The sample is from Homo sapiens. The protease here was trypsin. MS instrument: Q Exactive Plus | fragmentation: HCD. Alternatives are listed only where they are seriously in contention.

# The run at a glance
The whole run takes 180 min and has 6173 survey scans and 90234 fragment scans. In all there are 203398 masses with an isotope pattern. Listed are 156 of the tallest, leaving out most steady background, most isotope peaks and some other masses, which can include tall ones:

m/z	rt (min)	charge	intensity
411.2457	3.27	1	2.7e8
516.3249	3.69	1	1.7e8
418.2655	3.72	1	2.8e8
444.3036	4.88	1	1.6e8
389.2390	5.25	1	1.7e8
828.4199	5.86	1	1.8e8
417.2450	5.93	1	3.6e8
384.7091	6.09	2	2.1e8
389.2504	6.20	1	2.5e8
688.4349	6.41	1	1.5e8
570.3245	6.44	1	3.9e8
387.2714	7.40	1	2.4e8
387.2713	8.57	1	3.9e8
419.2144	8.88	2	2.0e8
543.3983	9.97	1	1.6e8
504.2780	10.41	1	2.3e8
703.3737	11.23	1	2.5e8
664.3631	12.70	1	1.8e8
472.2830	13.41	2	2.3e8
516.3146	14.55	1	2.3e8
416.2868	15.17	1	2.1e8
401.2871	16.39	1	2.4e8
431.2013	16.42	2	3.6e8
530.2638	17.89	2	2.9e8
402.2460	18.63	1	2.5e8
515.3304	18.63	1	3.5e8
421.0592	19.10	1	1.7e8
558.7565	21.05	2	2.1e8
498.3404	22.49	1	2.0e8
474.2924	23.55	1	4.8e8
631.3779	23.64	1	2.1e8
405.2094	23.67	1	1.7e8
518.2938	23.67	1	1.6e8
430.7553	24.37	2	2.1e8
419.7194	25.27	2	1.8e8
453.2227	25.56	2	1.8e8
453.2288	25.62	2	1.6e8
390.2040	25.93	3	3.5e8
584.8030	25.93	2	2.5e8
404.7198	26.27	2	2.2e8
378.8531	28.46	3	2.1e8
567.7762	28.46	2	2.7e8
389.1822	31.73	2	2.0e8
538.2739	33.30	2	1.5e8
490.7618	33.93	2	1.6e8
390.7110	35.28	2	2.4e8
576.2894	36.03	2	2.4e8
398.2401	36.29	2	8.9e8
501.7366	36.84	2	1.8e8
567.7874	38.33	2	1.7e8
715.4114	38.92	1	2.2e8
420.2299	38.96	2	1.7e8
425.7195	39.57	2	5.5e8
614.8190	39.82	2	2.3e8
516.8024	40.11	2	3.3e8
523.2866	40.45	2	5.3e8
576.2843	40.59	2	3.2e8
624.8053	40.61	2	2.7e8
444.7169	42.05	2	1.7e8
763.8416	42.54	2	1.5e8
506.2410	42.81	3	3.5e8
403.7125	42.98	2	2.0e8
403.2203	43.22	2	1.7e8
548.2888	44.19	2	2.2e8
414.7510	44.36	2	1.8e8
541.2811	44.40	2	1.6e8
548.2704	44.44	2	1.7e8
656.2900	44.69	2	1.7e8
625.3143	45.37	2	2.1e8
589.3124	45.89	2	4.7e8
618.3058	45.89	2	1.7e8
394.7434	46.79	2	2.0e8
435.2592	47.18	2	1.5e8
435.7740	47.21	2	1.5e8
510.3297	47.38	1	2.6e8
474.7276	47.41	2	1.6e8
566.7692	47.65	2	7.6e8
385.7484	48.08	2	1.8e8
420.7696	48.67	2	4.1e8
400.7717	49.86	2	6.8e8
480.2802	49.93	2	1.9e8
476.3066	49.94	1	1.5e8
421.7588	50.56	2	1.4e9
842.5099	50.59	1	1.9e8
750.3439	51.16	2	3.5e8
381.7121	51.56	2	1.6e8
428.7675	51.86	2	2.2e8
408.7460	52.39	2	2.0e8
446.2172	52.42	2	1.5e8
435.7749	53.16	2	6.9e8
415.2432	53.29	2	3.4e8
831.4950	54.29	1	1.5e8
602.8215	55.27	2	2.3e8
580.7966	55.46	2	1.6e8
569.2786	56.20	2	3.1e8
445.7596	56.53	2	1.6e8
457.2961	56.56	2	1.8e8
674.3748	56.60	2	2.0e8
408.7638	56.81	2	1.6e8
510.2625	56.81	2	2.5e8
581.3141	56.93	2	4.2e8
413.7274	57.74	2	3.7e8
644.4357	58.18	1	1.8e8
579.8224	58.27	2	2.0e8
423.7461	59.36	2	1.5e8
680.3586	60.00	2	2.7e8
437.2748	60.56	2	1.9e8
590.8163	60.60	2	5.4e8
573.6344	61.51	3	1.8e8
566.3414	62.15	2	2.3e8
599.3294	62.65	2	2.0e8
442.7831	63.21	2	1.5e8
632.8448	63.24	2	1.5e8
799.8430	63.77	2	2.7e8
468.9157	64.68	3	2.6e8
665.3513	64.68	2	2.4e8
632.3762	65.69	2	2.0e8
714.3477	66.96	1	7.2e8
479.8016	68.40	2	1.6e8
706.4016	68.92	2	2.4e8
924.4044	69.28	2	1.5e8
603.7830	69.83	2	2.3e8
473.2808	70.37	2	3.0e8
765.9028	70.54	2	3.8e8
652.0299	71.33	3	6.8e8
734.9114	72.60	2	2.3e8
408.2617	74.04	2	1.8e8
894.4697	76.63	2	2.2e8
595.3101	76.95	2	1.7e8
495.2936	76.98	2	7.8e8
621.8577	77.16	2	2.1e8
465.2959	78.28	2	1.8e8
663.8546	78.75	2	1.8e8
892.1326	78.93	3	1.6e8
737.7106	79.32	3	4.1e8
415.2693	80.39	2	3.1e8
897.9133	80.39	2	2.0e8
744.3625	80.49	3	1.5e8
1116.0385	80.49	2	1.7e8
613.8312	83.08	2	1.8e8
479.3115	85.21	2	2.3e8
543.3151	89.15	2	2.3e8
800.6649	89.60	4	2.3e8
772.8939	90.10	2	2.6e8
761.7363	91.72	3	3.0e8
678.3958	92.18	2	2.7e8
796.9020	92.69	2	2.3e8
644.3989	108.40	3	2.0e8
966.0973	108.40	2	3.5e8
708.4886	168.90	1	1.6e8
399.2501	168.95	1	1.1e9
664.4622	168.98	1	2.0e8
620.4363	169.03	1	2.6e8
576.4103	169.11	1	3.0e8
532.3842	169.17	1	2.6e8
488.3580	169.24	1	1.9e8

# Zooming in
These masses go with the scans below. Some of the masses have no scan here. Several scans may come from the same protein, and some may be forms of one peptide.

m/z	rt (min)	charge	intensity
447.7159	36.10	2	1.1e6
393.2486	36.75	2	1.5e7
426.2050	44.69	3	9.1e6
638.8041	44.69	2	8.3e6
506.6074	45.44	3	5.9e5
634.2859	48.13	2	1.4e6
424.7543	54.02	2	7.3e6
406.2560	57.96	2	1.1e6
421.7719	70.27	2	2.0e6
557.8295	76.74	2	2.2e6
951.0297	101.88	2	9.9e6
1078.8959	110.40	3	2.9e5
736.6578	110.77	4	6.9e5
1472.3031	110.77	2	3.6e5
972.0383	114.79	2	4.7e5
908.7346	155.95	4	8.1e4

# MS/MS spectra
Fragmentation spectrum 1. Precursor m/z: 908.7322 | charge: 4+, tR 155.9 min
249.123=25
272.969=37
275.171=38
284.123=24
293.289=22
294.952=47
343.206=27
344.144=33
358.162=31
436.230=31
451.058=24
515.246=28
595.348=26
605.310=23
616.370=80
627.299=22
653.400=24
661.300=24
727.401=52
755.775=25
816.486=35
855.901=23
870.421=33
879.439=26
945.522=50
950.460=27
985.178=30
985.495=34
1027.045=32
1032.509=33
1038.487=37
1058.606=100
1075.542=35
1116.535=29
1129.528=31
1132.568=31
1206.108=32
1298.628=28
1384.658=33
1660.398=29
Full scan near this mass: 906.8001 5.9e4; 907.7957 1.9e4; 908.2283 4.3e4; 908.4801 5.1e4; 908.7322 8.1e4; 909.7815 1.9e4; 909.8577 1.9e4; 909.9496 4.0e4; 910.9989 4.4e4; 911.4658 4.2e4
Best hit: LVEGTINPGETC[Carbamidomethyl]LIIEDVVTSGSSVLETVEVLQK as its M+3 isotope (prob. 60%)
From: Uridine 5'-monophosphate synthase (UMPS, P11172), if the peptide is right
Peak assignments:
m/z 275.17: y2+
m/z 284.12: int PGE
m/z 344.14: int EDV
m/z 358.16: int IED
m/z 595.35: b6-H2O+
m/z 616.37: y5+
m/z 727.40: b7+
m/z 816.49: y7+
m/z 945.52: y8+
m/z 1058.61: y9+
m/z 1384.66: b13+

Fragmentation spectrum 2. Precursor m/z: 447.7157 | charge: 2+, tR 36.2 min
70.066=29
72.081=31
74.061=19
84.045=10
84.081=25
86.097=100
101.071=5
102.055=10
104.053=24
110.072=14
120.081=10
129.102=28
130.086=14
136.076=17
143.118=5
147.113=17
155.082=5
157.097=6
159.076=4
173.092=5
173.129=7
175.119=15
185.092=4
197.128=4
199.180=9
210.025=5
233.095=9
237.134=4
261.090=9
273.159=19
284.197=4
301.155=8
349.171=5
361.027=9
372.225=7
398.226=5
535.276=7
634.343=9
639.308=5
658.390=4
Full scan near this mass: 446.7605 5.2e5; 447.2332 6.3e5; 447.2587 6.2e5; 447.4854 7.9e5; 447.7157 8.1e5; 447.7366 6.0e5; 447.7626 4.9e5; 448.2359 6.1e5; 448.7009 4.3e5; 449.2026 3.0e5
Best hit: MEVSVSDK (prob. 99%)
From: N-acylneuraminate cytidylyltransferase (CMAS, Q8NFW8)
Peak assignments:
m/z 72.08: imm. V
m/z 84.05: imm. E-H2O
m/z 84.08: imm. K-NH3
m/z 102.06: imm. E
m/z 104.05: imm. M
m/z 129.10: y1-H2O+
m/z 130.09: y1-NH3+
m/z 147.11: y1+
m/z 233.10: a2+
m/z 261.09: b2+
m/z 349.17: y3+
m/z 535.28: y5+
m/z 634.34: y6+

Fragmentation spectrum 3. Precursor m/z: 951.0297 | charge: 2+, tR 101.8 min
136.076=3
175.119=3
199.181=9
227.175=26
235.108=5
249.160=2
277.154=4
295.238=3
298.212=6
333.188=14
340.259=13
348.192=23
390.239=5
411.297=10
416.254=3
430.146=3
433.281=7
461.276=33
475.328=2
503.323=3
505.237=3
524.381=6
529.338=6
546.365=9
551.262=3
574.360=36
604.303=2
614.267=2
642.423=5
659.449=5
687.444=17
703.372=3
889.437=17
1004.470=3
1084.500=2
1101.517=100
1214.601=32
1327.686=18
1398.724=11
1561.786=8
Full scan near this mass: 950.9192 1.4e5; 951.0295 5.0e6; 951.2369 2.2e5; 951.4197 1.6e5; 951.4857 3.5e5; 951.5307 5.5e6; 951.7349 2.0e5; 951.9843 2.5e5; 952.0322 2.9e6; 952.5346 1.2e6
Best hit: LLIYAILPDGEVVGDSAR (prob. 99%)
From: Alpha-2-macroglobulin (A2M, Q7SIH1, Bos taurus), a common contaminant
Peak assignments:
m/z 136.08: imm. Y
m/z 175.12: y1+
m/z 199.18: a2+
m/z 227.18: b2+
m/z 235.11: int YA
m/z 249.16: int IY-CO
m/z 277.15: int IY
m/z 298.21: int AIL
m/z 333.19: y3+
m/z 340.26: b3+
m/z 348.19: int IYA
m/z 390.24: int LIY
m/z 461.28: int LIYA
m/z 475.33: a4+
m/z 503.32: b4+
m/z 505.24: y5+
m/z 546.37: a5+
m/z 551.26: y11++
m/z 574.36: b5+
m/z 604.30: y6+
m/z 659.45: a6+
m/z 687.44: b6+
m/z 703.37: y7+
m/z 889.44: y9+
m/z 1004.47: y10+
m/z 1084.50: y11-NH3+
m/z 1101.52: y11+
m/z 1214.60: y12+
m/z 1327.69: y13+
m/z 1398.72: y14+
m/z 1561.79: y15+

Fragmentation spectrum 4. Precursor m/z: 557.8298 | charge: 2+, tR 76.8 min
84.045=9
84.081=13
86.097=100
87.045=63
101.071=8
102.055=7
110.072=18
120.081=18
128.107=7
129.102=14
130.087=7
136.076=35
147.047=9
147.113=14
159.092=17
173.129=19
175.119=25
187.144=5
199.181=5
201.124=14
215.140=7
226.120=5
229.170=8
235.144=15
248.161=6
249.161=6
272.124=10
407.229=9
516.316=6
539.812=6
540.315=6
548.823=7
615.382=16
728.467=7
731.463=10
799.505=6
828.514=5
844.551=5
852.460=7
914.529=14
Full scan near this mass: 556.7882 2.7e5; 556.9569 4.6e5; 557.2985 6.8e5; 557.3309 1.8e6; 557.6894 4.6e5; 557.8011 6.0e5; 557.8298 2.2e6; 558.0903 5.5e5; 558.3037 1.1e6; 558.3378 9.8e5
Best hit: VTDAIVLLDR (prob. 99%)
From: Uridine 5'-monophosphate synthase (UMPS, P11172)
Peak assignments:
m/z 86.10: imm. L/I
m/z 173.13: a2+
m/z 175.12: y1+
m/z 201.12: b2+
m/z 516.32: y4+
m/z 548.82: prec-H2O++
m/z 615.38: y5+
m/z 728.47: y6+
m/z 799.51: y7+
m/z 914.53: y8+

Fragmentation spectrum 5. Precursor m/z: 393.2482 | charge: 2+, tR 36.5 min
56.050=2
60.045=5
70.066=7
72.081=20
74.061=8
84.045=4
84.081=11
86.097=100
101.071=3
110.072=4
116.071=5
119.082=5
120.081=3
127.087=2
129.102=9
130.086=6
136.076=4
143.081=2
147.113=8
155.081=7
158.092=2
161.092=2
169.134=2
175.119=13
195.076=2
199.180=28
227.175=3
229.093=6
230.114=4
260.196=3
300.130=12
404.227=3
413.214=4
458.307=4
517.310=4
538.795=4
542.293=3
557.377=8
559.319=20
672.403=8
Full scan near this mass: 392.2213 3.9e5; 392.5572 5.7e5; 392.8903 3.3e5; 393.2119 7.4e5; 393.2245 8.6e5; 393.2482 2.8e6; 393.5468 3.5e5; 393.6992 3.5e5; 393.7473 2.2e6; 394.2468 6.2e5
Best hit: LINNAIK (prob. 50%) or LLNNAIK (prob. 50%)
From: Alpha-2-macroglobulin (A2M, Q7SIH1, Bos taurus) (or a close relative), a common contaminant
Peak assignments (best match):
m/z 84.08: imm. K-NH3
m/z 86.10: imm. L/I
m/z 129.10: y1-H2O+
m/z 130.09: y1-NH3+
m/z 147.11: y1+
m/z 199.18: a2+
m/z 227.18: b2+
m/z 229.09: int NN
m/z 260.20: y2+
m/z 300.13: int NNA
m/z 413.21: int INNA
m/z 542.29: y5-NH3+
m/z 559.32: y5+
m/z 672.40: y6+

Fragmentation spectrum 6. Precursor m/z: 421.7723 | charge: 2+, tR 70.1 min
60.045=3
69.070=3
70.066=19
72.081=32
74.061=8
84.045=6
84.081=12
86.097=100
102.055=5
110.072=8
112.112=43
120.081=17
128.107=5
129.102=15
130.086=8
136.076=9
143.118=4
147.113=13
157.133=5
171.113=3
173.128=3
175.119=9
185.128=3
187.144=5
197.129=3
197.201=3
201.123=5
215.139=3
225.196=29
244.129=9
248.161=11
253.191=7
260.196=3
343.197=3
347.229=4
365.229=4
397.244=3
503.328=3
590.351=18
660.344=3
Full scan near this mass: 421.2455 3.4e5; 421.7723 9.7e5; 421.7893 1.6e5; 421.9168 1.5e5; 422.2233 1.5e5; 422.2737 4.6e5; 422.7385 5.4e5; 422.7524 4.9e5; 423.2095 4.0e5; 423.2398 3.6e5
Best hit: [Delta:H(2)C(2)]-ILSGVVTK (prob. 85%)
From: Small ribosomal subunit protein uS17 (RPS11, P62280)
Peak assignments:
m/z 60.05: imm. S
m/z 72.08: imm. V
m/z 74.06: imm. T
m/z 84.08: imm. K-NH3
m/z 86.10: imm. L/I
m/z 112.11: a1+
m/z 129.10: y1-H2O+
m/z 130.09: y1-NH3+
m/z 147.11: y1+
m/z 173.13: int LS-CO
m/z 201.12: int LS
m/z 215.14: y4-NH3++
m/z 225.20: a2+
m/z 244.13: int SGV
m/z 248.16: y2+
m/z 253.19: b2+
m/z 343.20: int SGVV
m/z 347.23: y3+
m/z 397.24: b4+
m/z 590.35: y6+

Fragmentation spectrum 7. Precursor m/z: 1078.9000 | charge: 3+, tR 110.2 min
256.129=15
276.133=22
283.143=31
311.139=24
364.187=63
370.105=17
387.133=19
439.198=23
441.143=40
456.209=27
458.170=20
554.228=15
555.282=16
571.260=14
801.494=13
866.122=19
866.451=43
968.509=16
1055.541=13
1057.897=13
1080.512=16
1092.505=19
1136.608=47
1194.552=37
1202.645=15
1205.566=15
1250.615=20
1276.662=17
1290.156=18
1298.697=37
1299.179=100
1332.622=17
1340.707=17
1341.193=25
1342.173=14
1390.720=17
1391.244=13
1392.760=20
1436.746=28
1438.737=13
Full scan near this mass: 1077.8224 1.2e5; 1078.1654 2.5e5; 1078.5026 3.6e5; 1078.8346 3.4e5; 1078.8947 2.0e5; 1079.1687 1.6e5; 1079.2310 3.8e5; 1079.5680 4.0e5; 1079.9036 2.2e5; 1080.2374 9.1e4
Best hit: APSAEVEM[Oxidation]TAYVILAHVTAQPAPNPEDLKR (prob. 60%)
From: Alpha-2-macroglobulin (A2M, Q7SIH1, Bos taurus), a common contaminant, if the peptide is right
Peak assignments:
m/z 256.13: b3+
m/z 456.21: b5+
m/z 555.28: b6+
m/z 968.51: y8+
m/z 1136.61: y10+
m/z 1202.65: y22++
m/z 1340.71: y24++
m/z 1436.75: y13+

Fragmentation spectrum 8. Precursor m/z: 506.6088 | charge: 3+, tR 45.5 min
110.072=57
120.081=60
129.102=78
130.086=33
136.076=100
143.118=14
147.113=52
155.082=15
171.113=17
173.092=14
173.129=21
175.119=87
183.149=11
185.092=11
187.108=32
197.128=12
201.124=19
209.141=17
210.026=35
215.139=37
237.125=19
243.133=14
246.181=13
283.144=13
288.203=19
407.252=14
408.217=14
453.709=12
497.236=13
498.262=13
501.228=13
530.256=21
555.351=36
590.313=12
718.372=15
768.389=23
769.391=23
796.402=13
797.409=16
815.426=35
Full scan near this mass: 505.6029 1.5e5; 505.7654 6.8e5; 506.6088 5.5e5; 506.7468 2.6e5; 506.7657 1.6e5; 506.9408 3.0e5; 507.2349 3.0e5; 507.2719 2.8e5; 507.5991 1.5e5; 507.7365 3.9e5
Best hit: KIAELM[Oxidation]PGASGAEVK as its M+1 isotope (prob. 90%)
Peak assignments:
m/z 129.10: y1-H2O+
m/z 130.09: y1-NH3+
m/z 147.11: y1+
m/z 246.18: y2+
m/z 408.22: y9++
m/z 555.35: b5+
m/z 590.31: y6+
m/z 718.37: y8+
m/z 797.41: y9-H2O+
m/z 815.43: y9+

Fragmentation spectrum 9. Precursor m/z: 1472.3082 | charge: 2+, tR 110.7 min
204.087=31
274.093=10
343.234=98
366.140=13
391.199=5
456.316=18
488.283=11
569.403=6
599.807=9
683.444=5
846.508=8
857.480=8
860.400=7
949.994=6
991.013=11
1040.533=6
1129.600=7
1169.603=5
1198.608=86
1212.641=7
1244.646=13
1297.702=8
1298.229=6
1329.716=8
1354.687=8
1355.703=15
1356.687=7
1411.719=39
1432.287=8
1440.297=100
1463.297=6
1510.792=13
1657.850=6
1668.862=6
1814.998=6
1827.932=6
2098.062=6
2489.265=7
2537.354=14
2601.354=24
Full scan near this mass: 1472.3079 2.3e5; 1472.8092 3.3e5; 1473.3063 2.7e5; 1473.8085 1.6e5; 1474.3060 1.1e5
Best hit: AVDQSVLLM[Oxidation]RPEAELSAATVYNLLPVK (prob. 90%)
From: Alpha-2-macroglobulin (A2M, Q7SIH1, Bos taurus), a common contaminant
Peak assignments:
m/z 343.23: y3+
m/z 391.20: int YNL
m/z 456.32: y4+
m/z 569.40: y5+
m/z 683.44: y6+
m/z 846.51: y7+
m/z 991.01: b19-H2O++
m/z 1040.53: b20-H2O++
m/z 1129.60: b10+
m/z 1244.65: b23++
m/z 1329.72: y24++
m/z 1355.70: b12+
m/z 1440.30: prec-CH4SO++
m/z 1463.30: prec-H2O++
m/z 1668.86: b15+
m/z 1815.00: y17+
m/z 2098.06: b20+
m/z 2537.35: b24-CH4SO+
m/z 2601.35: b24+

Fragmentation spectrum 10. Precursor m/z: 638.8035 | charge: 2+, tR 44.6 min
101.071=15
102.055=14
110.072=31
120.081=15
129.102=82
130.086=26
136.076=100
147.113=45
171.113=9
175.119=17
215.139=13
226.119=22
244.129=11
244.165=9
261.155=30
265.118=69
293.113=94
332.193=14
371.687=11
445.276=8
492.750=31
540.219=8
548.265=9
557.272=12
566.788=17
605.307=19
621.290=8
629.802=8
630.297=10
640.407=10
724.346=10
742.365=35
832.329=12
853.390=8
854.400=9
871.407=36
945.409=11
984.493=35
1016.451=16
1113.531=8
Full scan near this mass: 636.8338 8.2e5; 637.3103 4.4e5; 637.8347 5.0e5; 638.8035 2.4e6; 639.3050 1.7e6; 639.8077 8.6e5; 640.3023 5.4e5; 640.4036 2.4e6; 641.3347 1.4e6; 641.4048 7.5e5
Best hit: YEIEHC[Carbamidomethyl]LANK (prob. 99%)
From: Alpha-2-macroglobulin (A2M, Q7SIH1, Bos taurus), a common contaminant
Peak assignments:
m/z 102.06: imm. E
m/z 110.07: imm. H
m/z 129.10: y1-H2O+
m/z 130.09: y1-NH3+
m/z 136.08: imm. Y
m/z 147.11: y1+
m/z 244.13: y2-NH3+
m/z 261.16: y2+
m/z 265.12: a2+
m/z 293.11: b2+
m/z 332.19: y3+
m/z 371.69: y6++
m/z 445.28: y4+
m/z 492.75: y8++
m/z 548.27: y9-H2O++
m/z 557.27: y9++
m/z 605.31: y5+
m/z 629.80: prec-H2O++
m/z 742.37: y6+
m/z 832.33: b6+
m/z 853.39: y7-H2O+
m/z 854.40: y7-H2O+ iso1
m/z 871.41: y7+
m/z 945.41: b7+
m/z 984.49: y8+
m/z 1016.45: b8+
m/z 1113.53: y9+

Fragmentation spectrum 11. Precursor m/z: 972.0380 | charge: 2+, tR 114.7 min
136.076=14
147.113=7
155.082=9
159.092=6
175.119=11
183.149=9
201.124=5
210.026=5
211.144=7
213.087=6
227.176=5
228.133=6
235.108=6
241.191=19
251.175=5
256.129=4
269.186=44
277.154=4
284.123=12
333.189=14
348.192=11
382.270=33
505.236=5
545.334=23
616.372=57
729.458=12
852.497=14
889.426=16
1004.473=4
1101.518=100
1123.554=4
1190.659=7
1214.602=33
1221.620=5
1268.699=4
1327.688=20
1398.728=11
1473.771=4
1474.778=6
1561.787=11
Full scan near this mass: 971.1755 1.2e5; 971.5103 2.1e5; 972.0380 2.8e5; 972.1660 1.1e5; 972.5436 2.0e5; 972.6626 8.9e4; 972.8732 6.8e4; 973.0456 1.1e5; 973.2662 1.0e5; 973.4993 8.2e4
Against scan 3, the neutral mass is about 42.02 Da heavier. Shared peaks include that scan's y3+, y5+, y10+, y11+, y12+, y13+, y14+ and y15+. Shifted by that mass: scan 3's b2+ to 269.19, b3+ to 382.27, b4+ to 545.33, b5+ to 616.37, b6+ to 729.46.
Best hit: [Acetyl]-LLIYAILPDGEVVGDSAR (prob. 85%)
From: Alpha-2-macroglobulin (A2M, Q7SIH1, Bos taurus), a common contaminant
Peak assignments:
m/z 136.08: imm. Y
m/z 175.12: y1+
m/z 183.15: int LP-CO
m/z 211.14: int LP
m/z 213.09: int PD
m/z 227.18: int LI
m/z 235.11: int YA
m/z 241.19: a2+
m/z 251.18: b2-H2O+
m/z 269.19: b2+
m/z 277.15: int IY
m/z 333.19: y3+
m/z 348.19: int IYA
m/z 382.27: b3+
m/z 505.24: y5+
m/z 545.33: b4+
m/z 616.37: b5+
m/z 729.46: b6+
m/z 1004.47: y10+
m/z 1101.52: y11+
m/z 1214.60: y12+
m/z 1327.69: y13+
m/z 1398.73: y14+
m/z 1561.79: y15+

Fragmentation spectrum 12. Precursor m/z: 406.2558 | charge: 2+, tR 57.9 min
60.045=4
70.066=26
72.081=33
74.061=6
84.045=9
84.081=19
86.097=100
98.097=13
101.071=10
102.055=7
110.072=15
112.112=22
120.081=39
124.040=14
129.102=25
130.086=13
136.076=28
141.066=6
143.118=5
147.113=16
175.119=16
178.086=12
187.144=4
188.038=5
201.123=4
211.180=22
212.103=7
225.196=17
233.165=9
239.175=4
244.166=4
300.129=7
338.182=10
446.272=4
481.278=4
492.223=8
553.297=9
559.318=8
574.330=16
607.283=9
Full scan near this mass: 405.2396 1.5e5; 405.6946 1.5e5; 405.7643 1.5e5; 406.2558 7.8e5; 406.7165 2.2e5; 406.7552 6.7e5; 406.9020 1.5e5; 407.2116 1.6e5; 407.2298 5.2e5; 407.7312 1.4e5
Best hit: [Delta:H(2)C(2)]-LINNAIK (prob. 30%) or [Delta:H(2)C(2)]-LLNNAIK (prob. 30%)
From: Alpha-2-macroglobulin (A2M, Q7SIH1, Bos taurus) (or a close relative), a common contaminant, if the peptide is right
Peak assignments (best match):
m/z 84.08: imm. K-NH3
m/z 86.10: imm. L/I
m/z 112.11: a1+
m/z 129.10: y1-H2O+
m/z 130.09: y1-NH3+
m/z 147.11: y1+
m/z 225.20: a2+
m/z 300.13: int NNA
m/z 481.28: b4+
m/z 559.32: y5+

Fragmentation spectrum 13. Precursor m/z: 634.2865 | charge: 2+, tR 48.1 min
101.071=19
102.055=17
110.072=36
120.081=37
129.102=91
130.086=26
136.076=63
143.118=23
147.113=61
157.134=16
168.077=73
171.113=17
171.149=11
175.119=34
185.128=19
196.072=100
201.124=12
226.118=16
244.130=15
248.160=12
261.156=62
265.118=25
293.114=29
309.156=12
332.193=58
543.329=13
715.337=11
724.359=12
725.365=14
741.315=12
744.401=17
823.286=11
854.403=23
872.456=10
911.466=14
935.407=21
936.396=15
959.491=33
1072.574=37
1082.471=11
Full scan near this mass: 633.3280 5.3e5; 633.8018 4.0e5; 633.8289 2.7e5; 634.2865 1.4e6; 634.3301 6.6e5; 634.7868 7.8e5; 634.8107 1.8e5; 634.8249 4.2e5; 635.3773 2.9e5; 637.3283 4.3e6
Against scan 10, the neutral mass is about 9.03 Da lighter. Recurring here: that scan's b2+, y1+, y2+ and y3+. Moved by the same mass: that scan's b6+ to 823.29.
Best hit: YEIEHC[Trioxidation]LANK (prob. 85%)
From: Alpha-2-macroglobulin (A2M, Q7SIH1, Bos taurus), a common contaminant
Peak assignments:
m/z 102.06: imm. E
m/z 110.07: imm. H
m/z 129.10: y1-H2O+
m/z 130.09: y1-NH3+
m/z 136.08: imm. Y
m/z 147.11: y1+
m/z 244.13: y2-NH3+
m/z 261.16: y2+
m/z 265.12: a2+
m/z 293.11: b2+
m/z 332.19: y3+
m/z 823.29: b6+

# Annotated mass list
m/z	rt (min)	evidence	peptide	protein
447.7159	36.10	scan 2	MEVSVSDK	CMAS
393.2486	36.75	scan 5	LINNAIK (I or L uncertain)	A2M of Bos taurus (or a close relative), a contaminant
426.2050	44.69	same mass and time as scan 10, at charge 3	YEIEHC[Carbamidomethyl]LANK	A2M of Bos taurus, a contaminant
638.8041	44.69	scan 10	YEIEHC[Carbamidomethyl]LANK	A2M of Bos taurus, a contaminant
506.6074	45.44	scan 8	KIAELM[Oxidation]PGASGAEVK as its M+1 isotope	-
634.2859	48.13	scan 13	YEIEHC[Trioxidation]LANK	A2M of Bos taurus, a contaminant
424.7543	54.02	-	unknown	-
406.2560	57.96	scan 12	[Delta:H(2)C(2)]-LINNAIK (only a guess)	A2M of Bos taurus (or a close relative), a contaminant, if the peptide is right
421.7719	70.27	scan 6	[Delta:H(2)C(2)]-ILSGVVTK	RPS11
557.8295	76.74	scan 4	VTDAIVLLDR	UMPS
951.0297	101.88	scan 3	LLIYAILPDGEVVGDSAR	A2M of Bos taurus, a contaminant
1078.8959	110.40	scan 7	APSAEVEM[Oxidation]TAYVILAHVTAQPAPNPEDLKR (uncertain)	A2M of Bos taurus, a contaminant, if the peptide is right
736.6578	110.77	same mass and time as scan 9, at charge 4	AVDQSVLLM[Oxidation]RPEAELSAATVYNLLPVK	A2M of Bos taurus, a contaminant
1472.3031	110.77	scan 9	AVDQSVLLM[Oxidation]RPEAELSAATVYNLLPVK	A2M of Bos taurus, a contaminant
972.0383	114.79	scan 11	[Acetyl]-LLIYAILPDGEVVGDSAR	A2M of Bos taurus, a contaminant
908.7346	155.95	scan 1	LVEGTINPGETC[Carbamidomethyl]LIIEDVVTSGSSVLETVEVLQK as its M+3 isotope (uncertain)	UMPS, if the peptide is right

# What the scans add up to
- Scans 3, 5, 9, 10, 11 and 13: 4 peptides of Alpha-2-macroglobulin (A2M, Q7SIH1, Bos taurus), a common contaminant. These scans cover residues 540-567, 599-625 and 1123-1129 of its 1510 residues. 1 of the peptides could also come from a close relative. Scans 7 and 12 may belong here too.